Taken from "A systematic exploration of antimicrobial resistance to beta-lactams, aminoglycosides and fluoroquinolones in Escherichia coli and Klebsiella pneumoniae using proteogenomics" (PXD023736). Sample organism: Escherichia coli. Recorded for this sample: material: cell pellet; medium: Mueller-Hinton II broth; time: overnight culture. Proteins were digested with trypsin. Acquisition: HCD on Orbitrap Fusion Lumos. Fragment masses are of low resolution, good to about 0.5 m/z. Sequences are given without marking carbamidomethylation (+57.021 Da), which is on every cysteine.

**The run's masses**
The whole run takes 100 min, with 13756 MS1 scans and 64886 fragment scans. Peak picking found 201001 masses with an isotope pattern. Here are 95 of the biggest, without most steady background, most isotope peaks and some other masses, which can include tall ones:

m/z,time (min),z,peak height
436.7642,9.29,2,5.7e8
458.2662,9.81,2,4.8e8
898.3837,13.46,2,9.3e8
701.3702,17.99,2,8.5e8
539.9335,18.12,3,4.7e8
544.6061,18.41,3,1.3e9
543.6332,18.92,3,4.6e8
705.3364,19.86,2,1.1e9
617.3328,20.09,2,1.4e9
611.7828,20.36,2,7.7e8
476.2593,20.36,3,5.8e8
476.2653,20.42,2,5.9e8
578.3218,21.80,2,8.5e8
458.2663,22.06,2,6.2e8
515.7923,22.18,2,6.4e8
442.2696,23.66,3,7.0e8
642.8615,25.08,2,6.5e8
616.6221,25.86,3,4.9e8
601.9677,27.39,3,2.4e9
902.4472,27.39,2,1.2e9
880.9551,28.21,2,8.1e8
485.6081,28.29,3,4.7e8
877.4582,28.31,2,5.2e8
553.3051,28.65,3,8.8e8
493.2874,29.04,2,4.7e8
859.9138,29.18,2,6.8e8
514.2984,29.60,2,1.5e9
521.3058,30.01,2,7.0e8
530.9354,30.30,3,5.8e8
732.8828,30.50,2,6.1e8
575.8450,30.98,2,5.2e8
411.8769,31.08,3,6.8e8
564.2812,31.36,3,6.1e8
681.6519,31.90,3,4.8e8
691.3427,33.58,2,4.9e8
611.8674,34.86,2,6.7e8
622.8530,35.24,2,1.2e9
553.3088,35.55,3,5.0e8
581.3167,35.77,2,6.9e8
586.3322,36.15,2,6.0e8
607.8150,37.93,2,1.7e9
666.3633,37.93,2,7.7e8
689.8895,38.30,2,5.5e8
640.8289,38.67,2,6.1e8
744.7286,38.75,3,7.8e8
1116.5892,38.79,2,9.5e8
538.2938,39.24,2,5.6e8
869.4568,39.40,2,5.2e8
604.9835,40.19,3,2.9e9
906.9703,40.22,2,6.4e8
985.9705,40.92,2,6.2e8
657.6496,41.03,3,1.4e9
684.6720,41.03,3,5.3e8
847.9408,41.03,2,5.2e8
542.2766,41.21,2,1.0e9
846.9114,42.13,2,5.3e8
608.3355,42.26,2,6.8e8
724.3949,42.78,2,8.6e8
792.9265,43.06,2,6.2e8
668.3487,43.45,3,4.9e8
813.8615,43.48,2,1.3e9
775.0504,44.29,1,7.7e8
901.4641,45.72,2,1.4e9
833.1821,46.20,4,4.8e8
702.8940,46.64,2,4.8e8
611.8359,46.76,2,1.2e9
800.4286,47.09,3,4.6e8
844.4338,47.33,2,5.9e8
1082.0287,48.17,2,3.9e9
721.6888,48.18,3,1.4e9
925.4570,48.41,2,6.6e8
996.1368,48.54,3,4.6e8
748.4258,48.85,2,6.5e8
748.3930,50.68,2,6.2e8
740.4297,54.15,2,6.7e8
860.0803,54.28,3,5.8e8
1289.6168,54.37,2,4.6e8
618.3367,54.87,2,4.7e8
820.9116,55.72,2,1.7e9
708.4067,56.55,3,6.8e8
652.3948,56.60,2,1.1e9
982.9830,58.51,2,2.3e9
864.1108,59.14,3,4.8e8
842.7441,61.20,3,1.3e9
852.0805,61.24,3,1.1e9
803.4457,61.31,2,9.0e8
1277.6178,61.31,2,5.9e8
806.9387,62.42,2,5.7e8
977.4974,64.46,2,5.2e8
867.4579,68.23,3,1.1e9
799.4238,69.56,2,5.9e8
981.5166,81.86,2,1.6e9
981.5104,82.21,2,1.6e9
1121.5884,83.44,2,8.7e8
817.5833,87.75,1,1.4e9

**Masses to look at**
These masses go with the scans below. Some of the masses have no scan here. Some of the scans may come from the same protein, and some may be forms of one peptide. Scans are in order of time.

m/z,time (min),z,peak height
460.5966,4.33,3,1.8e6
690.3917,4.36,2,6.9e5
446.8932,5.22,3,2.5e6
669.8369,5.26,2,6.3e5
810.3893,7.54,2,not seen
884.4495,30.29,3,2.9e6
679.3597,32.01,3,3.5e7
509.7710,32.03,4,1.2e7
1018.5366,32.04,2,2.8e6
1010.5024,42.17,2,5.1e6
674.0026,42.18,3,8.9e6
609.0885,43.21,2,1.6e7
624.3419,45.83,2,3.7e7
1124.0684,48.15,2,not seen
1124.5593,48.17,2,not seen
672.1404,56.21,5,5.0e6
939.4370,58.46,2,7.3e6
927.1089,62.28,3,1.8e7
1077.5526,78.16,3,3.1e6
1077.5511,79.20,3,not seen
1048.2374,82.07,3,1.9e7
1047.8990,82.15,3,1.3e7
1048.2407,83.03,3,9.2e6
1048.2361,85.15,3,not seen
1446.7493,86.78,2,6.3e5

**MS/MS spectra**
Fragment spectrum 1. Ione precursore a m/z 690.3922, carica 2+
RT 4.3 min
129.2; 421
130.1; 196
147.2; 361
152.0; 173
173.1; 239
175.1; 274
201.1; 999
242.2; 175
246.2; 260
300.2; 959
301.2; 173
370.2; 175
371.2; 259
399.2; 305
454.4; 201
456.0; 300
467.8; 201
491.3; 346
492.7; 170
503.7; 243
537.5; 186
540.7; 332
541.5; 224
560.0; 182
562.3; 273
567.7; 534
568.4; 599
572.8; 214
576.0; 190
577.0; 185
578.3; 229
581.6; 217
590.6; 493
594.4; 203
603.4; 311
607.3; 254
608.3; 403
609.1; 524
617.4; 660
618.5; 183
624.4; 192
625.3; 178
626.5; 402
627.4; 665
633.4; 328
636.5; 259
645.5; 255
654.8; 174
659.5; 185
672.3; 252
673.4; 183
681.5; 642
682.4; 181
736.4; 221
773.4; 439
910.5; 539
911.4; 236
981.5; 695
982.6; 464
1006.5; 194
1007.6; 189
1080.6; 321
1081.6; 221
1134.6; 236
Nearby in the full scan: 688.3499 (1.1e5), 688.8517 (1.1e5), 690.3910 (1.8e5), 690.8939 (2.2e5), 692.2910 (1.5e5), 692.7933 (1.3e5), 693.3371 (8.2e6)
Assignments: 147.2 (y(1) +K); 246.2 (y(2) +V); 773.4 (y(7)); 910.5 (y(8) +H); 456.0 (y(8) 2+); 981.5 (y(9) +A); 491.3 (y(9) 2+); 1080.6 (y(10) +V); 540.7 (y(10) 2+); 590.6 (y(11) 2+ +V); 654.8 (y(12) 2+ +E); 201.1 (b(2) +AE); 300.2 (b(3) +V); 399.2 (b(4) +V); 607.3 (b(6) +AH); 1006.5 (b(10)); 1134.6 (b(11) +K); 617.4 (b(12) 2+ +V); 173.1 (a(2)); 371.2 (a(4)); 681.5 (precursor-H2O 2+); 911.4 (y(8) 13C); 982.6 (y(9) 13C); 1081.6 (y(10) 13C)
Match: AEVVAHGRGEKVK
ID confidence: confident, 99%

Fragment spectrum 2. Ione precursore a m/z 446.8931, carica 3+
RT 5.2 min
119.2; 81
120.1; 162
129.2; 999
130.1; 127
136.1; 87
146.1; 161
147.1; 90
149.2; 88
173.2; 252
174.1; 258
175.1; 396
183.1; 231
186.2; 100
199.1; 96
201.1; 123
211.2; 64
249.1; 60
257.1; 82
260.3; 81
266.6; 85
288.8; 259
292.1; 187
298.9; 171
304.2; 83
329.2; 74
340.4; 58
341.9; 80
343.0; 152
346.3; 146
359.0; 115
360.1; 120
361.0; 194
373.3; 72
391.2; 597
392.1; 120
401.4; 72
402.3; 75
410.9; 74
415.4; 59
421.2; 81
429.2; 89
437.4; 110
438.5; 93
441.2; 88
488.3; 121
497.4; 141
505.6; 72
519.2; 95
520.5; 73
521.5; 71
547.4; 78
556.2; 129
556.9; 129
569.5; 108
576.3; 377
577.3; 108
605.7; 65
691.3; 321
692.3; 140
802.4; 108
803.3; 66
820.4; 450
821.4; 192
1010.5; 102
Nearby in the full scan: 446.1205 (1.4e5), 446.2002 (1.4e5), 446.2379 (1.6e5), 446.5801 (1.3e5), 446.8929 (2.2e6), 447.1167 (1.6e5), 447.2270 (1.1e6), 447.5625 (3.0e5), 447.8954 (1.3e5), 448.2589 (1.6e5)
Assignments: 175.1 (y(1) +R); 304.2 (y(2) +E); 391.2 (y(3) +S); 519.2 (y(4) +K); 576.3 (y(5) +G); 288.8 (y(5) 2+); 691.3 (y(6) +D); 346.3 (y(6) 2+); 1010.5 (y(8) +W(kyn)E); 505.6 (y(8) 2+); 556.2 (y(9) 2+ +T); 605.7 (y(10) 2+ +V); 329.2 (b(3) +KVT); 547.4 (y(9)-H2O 2+); 211.2 (b(2)-NH3); 260.3 (b(4) 2+ or y(4) 2+); 802.4 (b(7)-H2O or y(7)-H2O); 820.4 (y(7) or b(7)); 441.2 (precursor-H2O 3+); 392.1 (y(3) 13C); 577.3 (y(5) 13C); 692.3 (y(6) 13C)
Match: KVTW(kyn)EDGKSER
ID confidence: probable, 90%

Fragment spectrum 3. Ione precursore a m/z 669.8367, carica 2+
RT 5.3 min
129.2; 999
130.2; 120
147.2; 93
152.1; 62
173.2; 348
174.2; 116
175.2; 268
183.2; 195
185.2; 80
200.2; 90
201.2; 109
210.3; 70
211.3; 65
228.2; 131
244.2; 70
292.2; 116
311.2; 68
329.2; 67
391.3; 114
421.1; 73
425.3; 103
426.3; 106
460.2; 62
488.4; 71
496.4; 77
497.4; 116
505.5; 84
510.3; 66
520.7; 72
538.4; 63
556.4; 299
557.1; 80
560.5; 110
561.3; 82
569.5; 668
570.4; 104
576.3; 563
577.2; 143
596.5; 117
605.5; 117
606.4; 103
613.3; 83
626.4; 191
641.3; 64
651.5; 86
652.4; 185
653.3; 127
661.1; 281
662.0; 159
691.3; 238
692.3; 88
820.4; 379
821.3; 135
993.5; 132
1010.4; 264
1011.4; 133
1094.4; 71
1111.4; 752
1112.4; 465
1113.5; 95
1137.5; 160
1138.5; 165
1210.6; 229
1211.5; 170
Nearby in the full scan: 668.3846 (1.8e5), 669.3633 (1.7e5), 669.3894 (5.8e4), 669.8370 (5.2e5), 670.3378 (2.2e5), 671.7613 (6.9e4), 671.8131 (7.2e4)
The same neutral mass as scan 2, in a different charge state and at about the same time. The peaks in common include that scan's b(3), y(1), y(3), y(5), y(6), y(8) and y(9) 2+.
Assignments: 175.2 (y(1) +R); 391.3 (y(3) +SE); 576.3 (y(5) +GK); 691.3 (y(6) +D); 820.4 (y(7) +E); 1010.4 (y(8) +W(kyn)); 1111.4 (y(9) +T); 556.4 (y(9) 2+); 1210.6 (y(10) +V); 228.2 (b(2) +KV); 329.2 (b(3) +T); 993.5 (y(8)-NH3); 1094.4 (y(9)-NH3); 210.3 (b(2)-H2O); 311.2 (b(3)-H2O); 200.2 (a(2)); 661.1 (precursor-H2O 2+); 577.2 (y(5) 13C); 692.3 (y(6) 13C); 821.3 (y(7) 13C); 1011.4 (y(8) 13C); 1112.4 (y(9) 13C); 1211.5 (y(10) 13C)
Match: KVTW(kyn)EDGKSER
ID confidence: probable, 90%

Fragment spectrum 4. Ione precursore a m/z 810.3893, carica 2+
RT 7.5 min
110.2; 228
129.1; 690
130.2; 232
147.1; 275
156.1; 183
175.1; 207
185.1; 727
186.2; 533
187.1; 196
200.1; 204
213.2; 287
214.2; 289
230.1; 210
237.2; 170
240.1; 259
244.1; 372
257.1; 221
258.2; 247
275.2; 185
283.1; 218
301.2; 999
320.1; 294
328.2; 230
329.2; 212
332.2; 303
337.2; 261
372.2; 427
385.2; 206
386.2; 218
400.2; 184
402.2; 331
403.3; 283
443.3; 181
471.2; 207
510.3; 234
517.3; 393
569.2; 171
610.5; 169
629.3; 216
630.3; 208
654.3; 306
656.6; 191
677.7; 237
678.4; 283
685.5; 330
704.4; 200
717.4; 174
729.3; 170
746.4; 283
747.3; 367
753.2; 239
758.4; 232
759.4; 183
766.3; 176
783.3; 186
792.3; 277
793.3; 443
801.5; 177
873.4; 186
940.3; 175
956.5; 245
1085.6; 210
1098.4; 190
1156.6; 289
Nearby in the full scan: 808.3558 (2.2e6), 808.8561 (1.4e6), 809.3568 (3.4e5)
Assignments: 147.1 (y(1) +K); 275.2 (y(2) +Q); 403.3 (y(3) +Q); 517.3 (y(4) +N); 630.3 (y(5) +I); 758.4 (y(6) +K); 873.4 (y(7) +D); 717.4 (y(13) 2+); 187.1 (b(2) +AN(deam)); 244.1 (b(3) +G); 301.2 (b(4) +G); 400.2 (b(5) +V); 471.2 (b(6) +A); 747.3 (b(8) +EM(ox)); 129.1 (y(1)-H2O); 257.1 (y(2)-H2O); 258.2 (y(2)-NH3); 385.2 (y(3)-H2O); 386.2 (y(3)-NH3); 283.1 (b(4)-H2O); 729.3 (b(8)-H2O); 1085.6 (b(11)-H2O); 372.2 (a(5)); 443.3 (a(6)); 801.5 (precursor-H2O 2+)
Match: AN(deam)GGVAEM(ox)DKINQQK
ID confidence: probable, 95%

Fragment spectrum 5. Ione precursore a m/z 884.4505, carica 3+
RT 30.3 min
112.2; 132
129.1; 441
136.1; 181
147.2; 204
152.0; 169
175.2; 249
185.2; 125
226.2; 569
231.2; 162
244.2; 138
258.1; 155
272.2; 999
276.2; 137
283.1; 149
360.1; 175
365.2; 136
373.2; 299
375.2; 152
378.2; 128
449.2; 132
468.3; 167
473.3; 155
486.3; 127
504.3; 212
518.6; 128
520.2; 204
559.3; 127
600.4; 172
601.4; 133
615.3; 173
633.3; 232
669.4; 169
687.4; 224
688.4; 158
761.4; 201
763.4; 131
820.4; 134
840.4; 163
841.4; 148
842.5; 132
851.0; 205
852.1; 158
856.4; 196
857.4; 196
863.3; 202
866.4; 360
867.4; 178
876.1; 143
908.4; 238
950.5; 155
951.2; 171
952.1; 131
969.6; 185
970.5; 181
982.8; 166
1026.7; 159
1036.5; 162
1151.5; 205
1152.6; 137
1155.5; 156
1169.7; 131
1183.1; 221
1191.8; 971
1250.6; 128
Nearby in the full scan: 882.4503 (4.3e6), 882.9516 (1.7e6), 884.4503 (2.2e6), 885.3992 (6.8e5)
Assignments: 147.2 (y(1) +K); 276.2 (y(2) +E); 504.3 (y(5) +GGN); 633.3 (y(6) +E); 761.4 (y(7) +K); 908.4 (y(8) +F); 1036.5 (y(9) +K); 1151.5 (y(10) +D); 1250.6 (y(11) +V); 982.8 (y(18) 2+); 226.2 (b(2) +KP); 600.4 (b(5) +QFV); 687.4 (b(6) +S); 969.6 (b(9) +PGQ); 129.1 (y(1)-H2O); 258.1 (y(2)-H2O); 486.3 (y(5)-H2O); 615.3 (y(6)-H2O); 669.4 (b(6)-H2O); 1155.5 (b(11)-H2O); 473.3 (a(4)); 1152.6 (y(10) 13C)
Match: KPQFVSPGQM(ox)GNIVDKFKEGGNEK via the M+1 peak
ID confidence: probable, 90%
Next best: KPQFVSPGQM(ox)GN(deam)IVDKFKEGGNEK, unlikely, 5%
The extra dalton could be deamidation or an isotope peak.

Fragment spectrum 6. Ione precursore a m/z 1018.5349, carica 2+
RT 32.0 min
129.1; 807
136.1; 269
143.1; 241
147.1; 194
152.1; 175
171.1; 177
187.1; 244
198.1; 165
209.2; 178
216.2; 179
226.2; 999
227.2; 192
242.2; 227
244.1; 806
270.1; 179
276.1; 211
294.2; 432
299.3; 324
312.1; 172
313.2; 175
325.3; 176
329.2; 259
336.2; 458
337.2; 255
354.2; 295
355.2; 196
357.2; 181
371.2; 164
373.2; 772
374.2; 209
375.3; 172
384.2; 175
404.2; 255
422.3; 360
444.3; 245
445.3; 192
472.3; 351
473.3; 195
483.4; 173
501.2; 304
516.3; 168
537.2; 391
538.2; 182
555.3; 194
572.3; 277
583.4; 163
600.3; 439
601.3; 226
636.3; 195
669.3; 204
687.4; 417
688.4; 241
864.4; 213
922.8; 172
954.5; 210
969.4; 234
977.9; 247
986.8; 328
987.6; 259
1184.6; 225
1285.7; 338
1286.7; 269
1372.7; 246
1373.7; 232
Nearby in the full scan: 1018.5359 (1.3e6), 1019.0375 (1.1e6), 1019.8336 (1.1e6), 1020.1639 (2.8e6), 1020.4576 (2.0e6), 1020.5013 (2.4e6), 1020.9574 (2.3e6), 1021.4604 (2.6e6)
Assignments: 147.1 (y(1) +K); 294.2 (y(2) +F); 422.3 (y(3) +K); 537.2 (y(4) +D); 636.3 (y(5) +V); 954.5 (y(17) 2+); 226.2 (b(2) +KP); 354.2 (b(3) +Q); 501.2 (b(4) +F); 600.3 (b(5) +V); 687.4 (b(6) +S); 969.4 (b(9) +PGQ); 129.1 (y(1)-H2O); 276.1 (y(2)-H2O); 404.2 (y(3)-H2O); 209.2 (b(2)-NH3); 336.2 (b(3)-H2O); 483.4 (b(4)-H2O); 583.4 (b(5)-NH3); 669.3 (b(6)-H2O); 198.1 (a(2)); 572.3 (a(5)); 1372.7 (a(13)); 538.2 (y(4) 13C); 601.3 (b(5) 13C); 688.4 (b(6) 13C)
Match: KPQFVSPGQM(ox)GNIVDKFK
ID confidence: confident, 99%

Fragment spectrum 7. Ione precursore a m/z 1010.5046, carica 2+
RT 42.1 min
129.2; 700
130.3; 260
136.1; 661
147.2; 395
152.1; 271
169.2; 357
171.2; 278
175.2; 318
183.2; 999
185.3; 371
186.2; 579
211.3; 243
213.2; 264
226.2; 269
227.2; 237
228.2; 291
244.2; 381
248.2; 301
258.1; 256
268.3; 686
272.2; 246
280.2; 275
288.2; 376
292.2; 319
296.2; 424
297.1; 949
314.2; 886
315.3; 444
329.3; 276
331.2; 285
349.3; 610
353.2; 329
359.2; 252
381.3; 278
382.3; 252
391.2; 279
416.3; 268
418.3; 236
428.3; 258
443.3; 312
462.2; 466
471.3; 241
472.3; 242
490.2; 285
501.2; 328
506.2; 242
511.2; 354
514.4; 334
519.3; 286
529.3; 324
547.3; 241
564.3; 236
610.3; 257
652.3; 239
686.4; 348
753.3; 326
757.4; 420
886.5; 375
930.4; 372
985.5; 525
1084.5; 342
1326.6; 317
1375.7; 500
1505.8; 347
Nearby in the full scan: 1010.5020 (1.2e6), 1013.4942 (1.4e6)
Assignments: 147.2 (y(1) +K); 248.2 (y(2) +T); 349.3 (y(3) +T); 462.2 (y(4) +I); 652.3 (y(5) +W(kyn)); 753.3 (y(6) +T); 1326.6 (y(12)); 186.2 (b(2) +QG); 314.2 (b(3) +Q); 129.2 (y(1)-H2O); 331.2 (y(3)-H2O); 169.2 (b(2)-NH3); 296.2 (b(3)-H2O); 297.1 (b(3)-NH3); 506.2 (b(5)-H2O); 564.3 (b(6)-NH3)
Match: QGQPIGLGEASNDTW(kyn)ITTK
ID confidence: probable, 90%

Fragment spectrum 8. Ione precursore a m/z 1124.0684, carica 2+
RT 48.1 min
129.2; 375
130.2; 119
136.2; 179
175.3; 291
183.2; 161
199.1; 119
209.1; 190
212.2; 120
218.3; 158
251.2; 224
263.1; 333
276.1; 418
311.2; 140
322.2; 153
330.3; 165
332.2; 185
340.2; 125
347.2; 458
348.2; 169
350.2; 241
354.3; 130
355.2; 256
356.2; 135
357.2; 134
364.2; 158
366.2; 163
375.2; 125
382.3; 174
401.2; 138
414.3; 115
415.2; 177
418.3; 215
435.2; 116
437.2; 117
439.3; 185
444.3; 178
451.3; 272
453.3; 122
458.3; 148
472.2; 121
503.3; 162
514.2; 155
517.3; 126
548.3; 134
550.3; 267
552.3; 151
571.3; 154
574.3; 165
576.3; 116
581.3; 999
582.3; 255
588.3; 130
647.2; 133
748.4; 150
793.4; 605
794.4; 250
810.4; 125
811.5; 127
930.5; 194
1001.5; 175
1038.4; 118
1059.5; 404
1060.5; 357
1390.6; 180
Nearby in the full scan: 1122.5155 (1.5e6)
Assignments: 218.3 (y(2) +AK); 355.2 (y(3) +H); 581.3 (y(5) +PE); 793.4 (y(7) +PD); 930.5 (y(8) +H); 1001.5 (y(9) +A); 1390.6 (y(12) +FIE); 276.1 (b(3) +AGM(ox)); 347.2 (b(4) +A); 503.3 (b(6) +VG); 418.3 (a(5)); 588.3 (a(7)); 129.2 (b(2) or y(1)-H2O); 582.3 (y(5) 13C); 794.4 (y(7) 13C)
Match: AGM(ox)AVGLAGLFIEAHPDPEHAK
ID confidence: confident, 99%

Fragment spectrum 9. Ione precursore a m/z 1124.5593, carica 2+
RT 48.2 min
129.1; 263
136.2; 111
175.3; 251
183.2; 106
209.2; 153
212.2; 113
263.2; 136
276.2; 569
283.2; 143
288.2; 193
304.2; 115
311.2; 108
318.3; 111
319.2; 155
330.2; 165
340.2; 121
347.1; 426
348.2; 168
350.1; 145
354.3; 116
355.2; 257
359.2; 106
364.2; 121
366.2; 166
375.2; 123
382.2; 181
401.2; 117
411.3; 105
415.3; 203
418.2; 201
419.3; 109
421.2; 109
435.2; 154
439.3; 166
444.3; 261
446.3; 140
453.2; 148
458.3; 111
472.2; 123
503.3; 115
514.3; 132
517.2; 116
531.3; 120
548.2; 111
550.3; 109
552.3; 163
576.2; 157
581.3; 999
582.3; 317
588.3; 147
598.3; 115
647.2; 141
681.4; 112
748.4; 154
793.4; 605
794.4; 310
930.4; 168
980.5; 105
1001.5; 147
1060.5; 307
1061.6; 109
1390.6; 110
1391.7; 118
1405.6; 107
Assignments: 355.2 (y(3) +HAK); 581.3 (y(5) +PE); 793.4 (y(7) +PD); 930.4 (y(8) +H); 1001.5 (y(9) +A); 1390.6 (y(12) +FIE); 1060.5 (y(20) 2+); 276.2 (b(3) +AGM(ox)); 347.1 (b(4) +A); 446.3 (b(5) +V); 503.3 (b(6) +G); 598.3 (b(7)-H2O); 319.2 (a(4)); 418.2 (a(5)); 588.3 (a(7)); 129.1 (b(2) or y(1)-H2O); 582.3 (y(5) 13C); 794.4 (y(7) 13C); 1391.7 (y(12) 13C)
Match: AGM(ox)AVGLAGLFIEAHPDPEHAK via the M+1 peak
ID confidence: confident, 99%

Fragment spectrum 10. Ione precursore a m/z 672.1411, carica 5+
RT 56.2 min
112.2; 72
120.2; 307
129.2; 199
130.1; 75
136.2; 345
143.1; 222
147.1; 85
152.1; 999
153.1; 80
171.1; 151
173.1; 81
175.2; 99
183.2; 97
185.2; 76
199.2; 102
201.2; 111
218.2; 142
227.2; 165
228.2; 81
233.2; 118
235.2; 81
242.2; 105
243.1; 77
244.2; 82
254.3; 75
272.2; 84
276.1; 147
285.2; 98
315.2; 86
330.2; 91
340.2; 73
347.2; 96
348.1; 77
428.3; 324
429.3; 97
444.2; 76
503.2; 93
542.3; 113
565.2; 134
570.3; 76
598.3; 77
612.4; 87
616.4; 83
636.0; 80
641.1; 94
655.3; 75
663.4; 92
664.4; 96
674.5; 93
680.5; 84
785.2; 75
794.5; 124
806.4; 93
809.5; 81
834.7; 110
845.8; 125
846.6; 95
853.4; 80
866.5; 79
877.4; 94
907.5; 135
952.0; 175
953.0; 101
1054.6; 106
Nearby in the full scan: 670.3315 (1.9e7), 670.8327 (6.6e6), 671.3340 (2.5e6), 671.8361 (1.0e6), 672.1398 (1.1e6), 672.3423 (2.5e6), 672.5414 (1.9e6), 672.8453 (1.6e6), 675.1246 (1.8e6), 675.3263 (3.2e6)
Against scan 8, the neutral mass is about 1109.55 Da heavier. Shared peaks include that scan's b(3), b(4), b(6) and y(2).
Assignments: 147.1 (y(1) +K); 218.2 (y(2) +A); 428.3 (y(4) +PL); 612.4 (y(6) +AL); 853.4 (y(9) +GPS); 664.4 (y(13) 2+); 845.8 (y(16) 2+ +PEH); 952.0 (y(18) 2+ +PD); 785.2 (y(22) 3+); 276.1 (b(3) +AGM(ox)); 347.2 (b(4) +A); 503.2 (b(6) +VG); 616.4 (b(7) +L); 201.2 (y(2)-NH3); 598.3 (b(7)-H2O); 129.2 (b(2) or y(1)-H2O); 120.2 (imm F); 429.3 (y(4) 13C)
Match: AGM(ox)AVGLAGLFIEAHPDPEHAKCDGPSALPLAK
ID confidence: confident, 99%

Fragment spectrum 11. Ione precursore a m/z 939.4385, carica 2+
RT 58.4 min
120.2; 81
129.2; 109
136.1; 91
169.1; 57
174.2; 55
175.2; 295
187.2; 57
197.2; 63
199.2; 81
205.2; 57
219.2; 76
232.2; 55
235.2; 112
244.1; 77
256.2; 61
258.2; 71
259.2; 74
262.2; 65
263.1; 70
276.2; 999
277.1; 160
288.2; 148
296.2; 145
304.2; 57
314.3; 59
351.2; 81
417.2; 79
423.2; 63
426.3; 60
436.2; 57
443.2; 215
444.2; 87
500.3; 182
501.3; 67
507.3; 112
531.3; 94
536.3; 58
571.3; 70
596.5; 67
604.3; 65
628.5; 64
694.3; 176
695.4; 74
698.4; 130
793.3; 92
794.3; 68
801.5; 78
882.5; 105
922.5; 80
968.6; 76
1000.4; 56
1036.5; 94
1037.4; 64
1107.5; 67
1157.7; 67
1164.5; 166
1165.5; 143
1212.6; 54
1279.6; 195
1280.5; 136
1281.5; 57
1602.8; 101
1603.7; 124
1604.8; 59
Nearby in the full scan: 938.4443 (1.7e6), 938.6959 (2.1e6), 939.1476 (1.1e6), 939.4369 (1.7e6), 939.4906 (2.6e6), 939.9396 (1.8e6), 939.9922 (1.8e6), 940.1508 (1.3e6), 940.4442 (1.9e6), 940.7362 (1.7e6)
Assignments: 175.2 (y(1) +R); 288.2 (y(2) +I); 417.2 (y(3) +E); 531.3 (y(4) +N); 694.3 (y(5) +Y); 793.3 (y(6) +V); 922.5 (y(7) +E); 1036.5 (y(8) +N); 1107.5 (y(9) +A); 1164.5 (y(10) +G); 1279.6 (y(11) +D); 296.2 (b(3) +(pyro)-QIA); 443.2 (b(4) +M(ox)); 500.3 (b(5) +G); 197.2 (a(2)); 571.3 (a(6)); 136.1 (imm Y); 444.2 (b(4) 13C); 501.3 (b(5) 13C); 695.4 (y(5) 13C); 1037.4 (y(8) 13C); 1165.5 (y(10) 13C); 1280.5 (y(11) 13C)
Match: (pyro)-QIAM(ox)GVDGANEVYNEIR
ID confidence: confident, 99%

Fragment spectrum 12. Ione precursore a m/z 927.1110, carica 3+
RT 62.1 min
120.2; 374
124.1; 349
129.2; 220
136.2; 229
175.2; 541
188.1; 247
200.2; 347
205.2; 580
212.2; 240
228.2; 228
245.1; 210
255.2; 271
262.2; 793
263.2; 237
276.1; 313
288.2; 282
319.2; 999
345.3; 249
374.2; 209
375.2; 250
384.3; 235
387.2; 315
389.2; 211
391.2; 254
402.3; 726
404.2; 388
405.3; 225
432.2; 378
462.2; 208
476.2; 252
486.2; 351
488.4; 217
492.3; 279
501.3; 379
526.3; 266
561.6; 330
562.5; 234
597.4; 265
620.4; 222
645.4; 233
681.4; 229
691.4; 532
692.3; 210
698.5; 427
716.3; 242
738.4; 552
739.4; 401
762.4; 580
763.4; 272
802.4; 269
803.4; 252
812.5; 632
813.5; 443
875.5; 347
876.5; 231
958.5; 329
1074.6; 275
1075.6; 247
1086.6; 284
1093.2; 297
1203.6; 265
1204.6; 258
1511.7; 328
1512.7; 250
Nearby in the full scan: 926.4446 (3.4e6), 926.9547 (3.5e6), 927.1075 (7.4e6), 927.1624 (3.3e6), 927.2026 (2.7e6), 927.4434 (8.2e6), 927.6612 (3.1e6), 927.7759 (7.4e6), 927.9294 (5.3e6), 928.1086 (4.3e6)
Assignments: 175.2 (y(1) +R); 288.2 (y(2) +L); 387.2 (y(3) +V); 488.4 (y(4) +T); 698.5 (y(6) +PL); 812.5 (y(7) +N); 1074.6 (y(9) +FD); 1203.6 (y(10) +E); 1511.7 (y(13) +GNH); 205.2 (b(2) +GM(ox)); 319.2 (b(3) +N); 432.2 (b(4) +L); 681.4 (y(6)-NH3); 120.2 (imm F); 136.2 (imm Y); 1512.7 (y(13) 13C)
Match: GM(ox)NLVGYDAM(ox)AIGNHEFDNPLTVLR
ID confidence: confident, 99%

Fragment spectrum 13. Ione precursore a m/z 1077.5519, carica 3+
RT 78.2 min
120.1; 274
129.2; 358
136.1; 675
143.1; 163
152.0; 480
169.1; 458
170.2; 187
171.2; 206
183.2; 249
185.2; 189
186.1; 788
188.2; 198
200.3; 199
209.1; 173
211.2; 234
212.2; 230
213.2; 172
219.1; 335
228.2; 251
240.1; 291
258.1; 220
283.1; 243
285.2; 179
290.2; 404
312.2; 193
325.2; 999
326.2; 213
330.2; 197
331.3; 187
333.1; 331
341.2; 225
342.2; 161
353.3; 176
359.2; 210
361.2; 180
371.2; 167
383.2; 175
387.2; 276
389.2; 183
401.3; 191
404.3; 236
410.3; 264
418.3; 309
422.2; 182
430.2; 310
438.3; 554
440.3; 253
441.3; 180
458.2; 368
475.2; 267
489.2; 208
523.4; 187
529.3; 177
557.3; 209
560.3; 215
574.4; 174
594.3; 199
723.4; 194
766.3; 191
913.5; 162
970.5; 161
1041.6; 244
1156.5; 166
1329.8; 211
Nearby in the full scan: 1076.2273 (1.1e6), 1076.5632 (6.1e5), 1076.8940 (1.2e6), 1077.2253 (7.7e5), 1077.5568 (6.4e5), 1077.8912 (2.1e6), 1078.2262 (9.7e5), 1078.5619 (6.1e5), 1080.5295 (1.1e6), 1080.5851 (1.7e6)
Assignments: 331.3 (y(3) +AIK); 418.3 (y(4) +S); 489.2 (y(5) +A); 560.3 (y(6) +A); 913.5 (y(8) +YW(kyn)); 970.5 (y(9) +G); 1041.6 (y(10) +A); 1156.5 (y(11) +D); 186.1 (b(2) +GQ); 333.1 (b(3) +F); 404.3 (b(4) +A); 475.2 (b(5) +A); 574.4 (b(6) +V); 401.3 (y(4)-NH3); 169.1 (b(2)-NH3); 387.2 (b(4)-NH3); 458.2 (b(5)-NH3); 557.3 (b(6)-NH3); 120.1 (imm F); 136.1 (imm Y)
Match: GQFAAVPLNILGDKTTADYVDAGYW(kyn)AASAIK
ID confidence: possible, 40%

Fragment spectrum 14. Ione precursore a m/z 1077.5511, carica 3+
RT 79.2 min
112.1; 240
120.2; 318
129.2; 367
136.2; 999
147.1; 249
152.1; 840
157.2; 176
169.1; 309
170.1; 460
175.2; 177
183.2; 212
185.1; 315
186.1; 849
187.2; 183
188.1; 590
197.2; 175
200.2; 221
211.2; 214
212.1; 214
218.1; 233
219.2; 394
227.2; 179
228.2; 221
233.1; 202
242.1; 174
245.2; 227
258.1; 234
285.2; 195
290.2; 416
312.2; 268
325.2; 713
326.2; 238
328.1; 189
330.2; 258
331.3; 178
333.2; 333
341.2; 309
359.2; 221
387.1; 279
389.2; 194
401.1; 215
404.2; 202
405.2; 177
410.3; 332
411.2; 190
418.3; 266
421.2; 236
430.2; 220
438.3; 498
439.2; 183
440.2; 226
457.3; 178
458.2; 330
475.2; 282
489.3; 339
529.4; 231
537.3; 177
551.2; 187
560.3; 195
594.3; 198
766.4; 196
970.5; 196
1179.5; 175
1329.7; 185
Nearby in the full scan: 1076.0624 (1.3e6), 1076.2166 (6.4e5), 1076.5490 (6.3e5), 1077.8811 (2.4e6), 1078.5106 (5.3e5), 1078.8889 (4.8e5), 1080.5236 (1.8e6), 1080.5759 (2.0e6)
Assignments: 147.1 (y(1) +K); 331.3 (y(3) +AI); 418.3 (y(4) +S); 489.3 (y(5) +A); 245.2 (y(5) 2+); 560.3 (y(6) +A); 970.5 (y(9) +GYW(kyn)); 186.1 (b(2) +GQ); 333.2 (b(3) +F); 404.2 (b(4) +A); 475.2 (b(5) +A); 129.2 (y(1)-H2O); 242.1 (y(2)-H2O); 169.1 (b(2)-NH3); 387.1 (b(4)-NH3); 458.2 (b(5)-NH3); 766.4 (b(8)-H2O); 457.3 (b(5)-H2O or y(8) 2+); 120.2 (imm F); 136.2 (imm Y)
Match: GQFAAVPLNILGDKTTADYVDAGYW(kyn)AASAIK
ID confidence: unlikely, 35%

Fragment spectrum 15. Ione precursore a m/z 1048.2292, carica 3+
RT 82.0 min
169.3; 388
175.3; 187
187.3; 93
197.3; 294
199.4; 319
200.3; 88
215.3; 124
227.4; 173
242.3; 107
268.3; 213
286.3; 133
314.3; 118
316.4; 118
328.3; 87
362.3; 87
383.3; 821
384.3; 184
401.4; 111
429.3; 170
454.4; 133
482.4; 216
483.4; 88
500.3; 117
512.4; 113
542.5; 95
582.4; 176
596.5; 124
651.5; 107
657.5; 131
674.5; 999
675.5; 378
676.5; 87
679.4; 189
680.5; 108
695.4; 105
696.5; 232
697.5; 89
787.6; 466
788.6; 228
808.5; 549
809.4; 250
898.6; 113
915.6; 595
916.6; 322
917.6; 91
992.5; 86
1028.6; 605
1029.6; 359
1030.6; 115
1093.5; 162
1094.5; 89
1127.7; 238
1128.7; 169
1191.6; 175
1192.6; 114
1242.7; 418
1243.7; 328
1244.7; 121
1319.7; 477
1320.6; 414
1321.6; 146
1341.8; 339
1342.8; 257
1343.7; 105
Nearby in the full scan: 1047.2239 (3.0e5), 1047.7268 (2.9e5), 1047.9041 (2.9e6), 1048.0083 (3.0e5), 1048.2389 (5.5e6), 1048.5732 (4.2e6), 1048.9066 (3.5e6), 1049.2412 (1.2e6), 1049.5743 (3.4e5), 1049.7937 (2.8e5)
Assignments: 175.3 (y(1) +R); 674.5 (y(6)); 787.6 (y(7) +L); 915.6 (y(8) +Q); 1028.6 (y(9) +I); 1127.7 (y(10) +V); 1242.7 (y(11) +D); 1341.8 (y(12) +V); 328.3 (b(3) +IIT); 542.5 (b(5) +DV); 679.4 (b(6) +H); 808.5 (b(7) +E); 992.5 (b(9) +PS); 1191.6 (b(11) +QA); 596.5 (b(11) 2+); 1319.7 (b(25) 2+); 898.6 (y(8)-NH3); 675.5 (y(6) 13C); 680.5 (b(6) 13C); 788.6 (y(7) 13C); 809.4 (b(7) 13C); 916.6 (y(8) 13C); 1029.6 (y(9) 13C); 1128.7 (y(10) 13C); 1192.6 (b(11) 13C); 1243.7 (y(11) 13C); 1342.8 (y(12) 13C)
Match: IITDVHEPSQAQ(deam)PVADVVDVIQLPAFLAR
ID confidence: possible, 40%
Next best: IITDVHEPSQAQPVADVVDVIQLPAFLAR via the M+1 peak, unlikely, 35%; IITDVHEPSQ(deam)AQPVADVVDVIQLPAFLAR, unlikely, 10%; IITDVHEPSQAQPVADVVDVIQ(deam)LPAFLAR, unlikely, 5%

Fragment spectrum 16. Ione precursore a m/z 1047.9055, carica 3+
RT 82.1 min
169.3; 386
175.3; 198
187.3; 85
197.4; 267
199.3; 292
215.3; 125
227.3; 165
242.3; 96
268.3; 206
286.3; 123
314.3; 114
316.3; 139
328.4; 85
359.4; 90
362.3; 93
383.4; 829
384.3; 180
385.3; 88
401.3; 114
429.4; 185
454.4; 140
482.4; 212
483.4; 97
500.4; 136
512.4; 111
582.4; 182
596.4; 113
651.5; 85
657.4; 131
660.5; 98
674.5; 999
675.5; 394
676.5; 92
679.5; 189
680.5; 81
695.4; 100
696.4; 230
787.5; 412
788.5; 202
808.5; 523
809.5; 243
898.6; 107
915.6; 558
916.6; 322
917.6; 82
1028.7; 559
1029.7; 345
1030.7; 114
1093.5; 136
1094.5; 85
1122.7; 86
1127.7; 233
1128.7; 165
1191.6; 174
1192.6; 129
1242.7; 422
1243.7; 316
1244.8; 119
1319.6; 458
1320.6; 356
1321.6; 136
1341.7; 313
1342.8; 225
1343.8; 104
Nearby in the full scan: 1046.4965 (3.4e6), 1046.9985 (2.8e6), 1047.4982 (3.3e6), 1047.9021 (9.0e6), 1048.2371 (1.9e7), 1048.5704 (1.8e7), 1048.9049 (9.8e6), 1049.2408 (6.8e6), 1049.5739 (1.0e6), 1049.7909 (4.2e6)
Assignments: 175.3 (y(1) +R); 359.4 (y(3) +LA); 674.5 (y(6) +PAF); 787.5 (y(7) +L); 915.6 (y(8) +Q); 1028.7 (y(9) +I); 1127.7 (y(10) +V); 1242.7 (y(11) +D); 1341.7 (y(12) +V); 227.3 (b(2) +II); 328.4 (b(3) +T); 679.5 (b(6) +DVH); 808.5 (b(7) +E); 1191.6 (b(11)); 596.4 (b(11) 2+); 1319.6 (b(12) +Q); 660.5 (b(12) 2+); 657.4 (y(6)-NH3); 898.6 (y(8)-NH3); 199.3 (a(2)); 651.5 (a(6) or b(12)-H2O 2+); 675.5 (y(6) 13C); 680.5 (b(6) 13C); 788.5 (y(7) 13C); 809.5 (b(7) 13C); 916.6 (y(8) 13C); 1029.7 (y(9) 13C); 1128.7 (y(10) 13C); 1192.6 (b(11) 13C); 1243.7 (y(11) 13C); 1320.6 (b(12) 13C); 1342.8 (y(12) 13C)
Match: IITDVHEPSQAQPVADVVDVIQLPAFLAR
ID confidence: confident, 99%

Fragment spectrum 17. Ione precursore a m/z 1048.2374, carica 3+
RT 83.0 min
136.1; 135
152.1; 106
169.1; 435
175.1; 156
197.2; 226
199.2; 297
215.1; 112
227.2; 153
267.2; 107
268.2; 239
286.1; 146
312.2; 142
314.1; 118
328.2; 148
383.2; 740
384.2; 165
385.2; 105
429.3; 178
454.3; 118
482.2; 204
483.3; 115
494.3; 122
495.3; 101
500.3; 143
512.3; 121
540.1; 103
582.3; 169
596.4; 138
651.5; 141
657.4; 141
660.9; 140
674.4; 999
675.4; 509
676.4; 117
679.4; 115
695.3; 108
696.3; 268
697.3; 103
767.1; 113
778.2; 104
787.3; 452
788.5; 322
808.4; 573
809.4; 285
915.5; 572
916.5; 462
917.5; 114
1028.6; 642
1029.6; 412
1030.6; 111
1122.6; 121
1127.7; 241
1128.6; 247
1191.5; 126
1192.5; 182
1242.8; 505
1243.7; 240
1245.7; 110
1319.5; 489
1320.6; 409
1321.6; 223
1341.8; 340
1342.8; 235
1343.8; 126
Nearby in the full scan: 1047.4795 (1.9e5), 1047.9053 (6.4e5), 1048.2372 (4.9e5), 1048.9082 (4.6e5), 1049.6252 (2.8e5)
Assignments: 175.1 (y(1) +R); 674.4 (y(6)); 787.3 (y(7) +L); 915.5 (y(8) +Q); 1028.6 (y(9) +I); 1127.7 (y(10) +V); 1242.8 (y(11) +D); 1341.8 (y(12) +V); 778.2 (y(14) 2+ +DV); 227.2 (b(2) +II); 328.2 (b(3) +T); 679.4 (b(6) +DVH); 808.4 (b(7) +E); 1191.5 (b(11)); 596.4 (b(11) 2+); 1319.5 (b(12) +Q); 657.4 (y(6)-NH3); 199.2 (a(2)); 675.4 (y(6) 13C); 809.4 (b(7) 13C); 1029.6 (y(9) 13C); 1243.7 (y(11) 13C); 1320.6 (b(12) 13C); 1342.8 (y(12) 13C)
Match: IITDVHEPSQAQPVADVVDVIQLPAFLAR via the M+1 peak
ID confidence: likely, 80%
Next best: IITDVHEPSQAQ(deam)PVADVVDVIQLPAFLAR, unlikely, 5%
The extra dalton could be deamidation or an isotope peak.

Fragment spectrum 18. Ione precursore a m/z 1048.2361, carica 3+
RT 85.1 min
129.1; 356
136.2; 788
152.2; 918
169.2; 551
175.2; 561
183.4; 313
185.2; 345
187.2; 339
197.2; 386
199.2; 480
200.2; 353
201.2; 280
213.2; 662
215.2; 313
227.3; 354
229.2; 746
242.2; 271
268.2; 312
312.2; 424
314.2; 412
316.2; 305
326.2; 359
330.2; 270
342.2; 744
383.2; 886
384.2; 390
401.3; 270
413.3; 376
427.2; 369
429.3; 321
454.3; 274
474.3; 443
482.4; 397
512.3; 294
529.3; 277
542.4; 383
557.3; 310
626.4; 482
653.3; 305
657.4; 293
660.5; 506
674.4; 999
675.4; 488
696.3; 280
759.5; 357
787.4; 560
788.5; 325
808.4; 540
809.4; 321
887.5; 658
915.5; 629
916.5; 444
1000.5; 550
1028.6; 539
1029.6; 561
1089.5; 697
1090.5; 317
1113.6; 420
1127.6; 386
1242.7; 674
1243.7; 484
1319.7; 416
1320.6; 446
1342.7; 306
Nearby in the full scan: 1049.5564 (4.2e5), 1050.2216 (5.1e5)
Assignments: 175.2 (y(1) +R); 674.4 (y(6)); 787.4 (y(7) +L); 915.5 (y(8) +Q); 1028.6 (y(9) +I); 1127.6 (y(10) +V); 1242.7 (y(11) +D); 227.3 (b(2) +II); 542.4 (b(5) +TDV); 808.4 (b(7) +HE); 1319.7 (b(12)); 660.5 (b(12) 2+); 657.4 (y(6)-NH3); 887.5 (b(8)-H2O); 199.2 (a(2)); 675.4 (y(6) 13C); 788.5 (y(7) 13C); 809.4 (b(7) 13C); 916.5 (y(8) 13C); 1243.7 (y(11) 13C)
Match: IITDVHEPSQAQPVADVVDVIQLPAFLAR via the M+1 peak
ID confidence: probable, 85%

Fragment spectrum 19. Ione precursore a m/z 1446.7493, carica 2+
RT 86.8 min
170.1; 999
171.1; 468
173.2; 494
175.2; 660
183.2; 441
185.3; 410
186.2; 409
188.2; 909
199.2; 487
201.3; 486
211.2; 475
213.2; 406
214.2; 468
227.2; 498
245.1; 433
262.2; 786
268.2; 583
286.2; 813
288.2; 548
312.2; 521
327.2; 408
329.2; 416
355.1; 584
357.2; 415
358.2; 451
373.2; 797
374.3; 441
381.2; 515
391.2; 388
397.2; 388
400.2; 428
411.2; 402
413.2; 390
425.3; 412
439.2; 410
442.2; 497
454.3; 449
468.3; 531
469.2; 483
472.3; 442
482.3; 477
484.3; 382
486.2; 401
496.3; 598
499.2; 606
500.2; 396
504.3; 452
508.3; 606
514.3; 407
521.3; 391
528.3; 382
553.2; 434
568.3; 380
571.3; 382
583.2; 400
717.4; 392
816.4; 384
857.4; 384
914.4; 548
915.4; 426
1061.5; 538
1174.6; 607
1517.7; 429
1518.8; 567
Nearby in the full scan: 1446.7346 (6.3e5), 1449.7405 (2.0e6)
Assignments: 175.2 (y(1) +R); 262.2 (y(2) +S); 391.2 (y(3) +E); 504.3 (y(4) +L); 717.4 (y(6) +NV); 199.2 (b(2) +VV); 286.2 (b(3) +S); 571.3 (b(6) +IGD); 268.2 (b(3)-H2O); 381.2 (b(4)-H2O)
Match: VVSIGDINVANDLPFVLFGGM(ox)NVLESR via the M+1 peak
ID confidence: unlikely, 35%
Next best: VVSIGDINVAN(deam)DLPFVLFGGM(ox)NVLESR, unlikely, 15%; VVSIGDIN(deam)VANDLPFVLFGGM(ox)NVLESR, unlikely, 15%
The extra dalton could be deamidation or an isotope peak.

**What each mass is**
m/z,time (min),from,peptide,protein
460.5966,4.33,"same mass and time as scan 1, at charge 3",AEVVAHGRGEKVK,rplU
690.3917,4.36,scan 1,AEVVAHGRGEKVK,rplU
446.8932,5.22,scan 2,KVTW(kyn)EDGKSER,ushA
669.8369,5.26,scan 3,KVTW(kyn)EDGKSER,ushA
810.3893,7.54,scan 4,AN(deam)GGVAEM(ox)DKINQQK,serC
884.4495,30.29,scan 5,KPQFVSPGQM(ox)GNIVDKFKEGGNEK via the M+1 peak,kdsA
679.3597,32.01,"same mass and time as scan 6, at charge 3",KPQFVSPGQM(ox)GNIVDKFK,kdsA
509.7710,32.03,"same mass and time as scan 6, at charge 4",KPQFVSPGQM(ox)GNIVDKFK,kdsA
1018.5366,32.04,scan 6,KPQFVSPGQM(ox)GNIVDKFK,kdsA
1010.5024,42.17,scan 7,QGQPIGLGEASNDTW(kyn)ITTK,dolP
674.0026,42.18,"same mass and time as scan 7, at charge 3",QGQPIGLGEASNDTW(kyn)ITTK,dolP
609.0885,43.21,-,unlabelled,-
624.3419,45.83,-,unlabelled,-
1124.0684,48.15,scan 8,AGM(ox)AVGLAGLFIEAHPDPEHAK,kdsA
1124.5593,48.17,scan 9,AGM(ox)AVGLAGLFIEAHPDPEHAK via the M+1 peak,kdsA
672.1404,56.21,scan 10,AGM(ox)AVGLAGLFIEAHPDPEHAKCDGPSALPLAK,kdsA
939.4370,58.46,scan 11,(pyro)-QIAM(ox)GVDGANEVYNEIR,dolP
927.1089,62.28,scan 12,GM(ox)NLVGYDAM(ox)AIGNHEFDNPLTVLR,ushA
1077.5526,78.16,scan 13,GQFAAVPLNILGDKTTADYVDAGYW(kyn)AASAIK (only a guess),"serC, if the peptide is right"
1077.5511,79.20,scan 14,GQFAAVPLNILGDKTTADYVDAGYW(kyn)AASAIK (only a guess),"serC, if the peptide is right"
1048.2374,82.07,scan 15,IITDVHEPSQAQ(deam)PVADVVDVIQLPAFLAR (modification uncertain),kdsA
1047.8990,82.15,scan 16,IITDVHEPSQAQPVADVVDVIQLPAFLAR,kdsA
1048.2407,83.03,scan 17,IITDVHEPSQAQPVADVVDVIQLPAFLAR via the M+1 peak (uncertain),kdsA
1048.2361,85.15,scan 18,IITDVHEPSQAQPVADVVDVIQLPAFLAR via the M+1 peak,kdsA
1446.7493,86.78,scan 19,VVSIGDINVANDLPFVLFGGM(ox)NVLESR via the M+1 peak (only a guess),"kdsA, if the peptide is right"

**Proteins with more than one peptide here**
- Scans 2, 3 and 12: 2 peptides of Protein UshA (ushA, P07024). These scans cover residues 103-127 and 322-332 of its 550 residues.
- Scans 5, 6, 8, 9, 10, 15, 16, 17 and 18: 5 peptides of 2-dehydro-3-deoxyphosphooctonate aldolase (kdsA, Q8XDE7). These scans cover residues 92-120, 139-162 and 227-259 of its 284 residues. Scan 19 may belong here too.
- Scans 7 and 11: 2 peptides of Outer membrane lipoprotein DolP (dolP, P64598). These scans cover residues 96-131 of its 191 residues.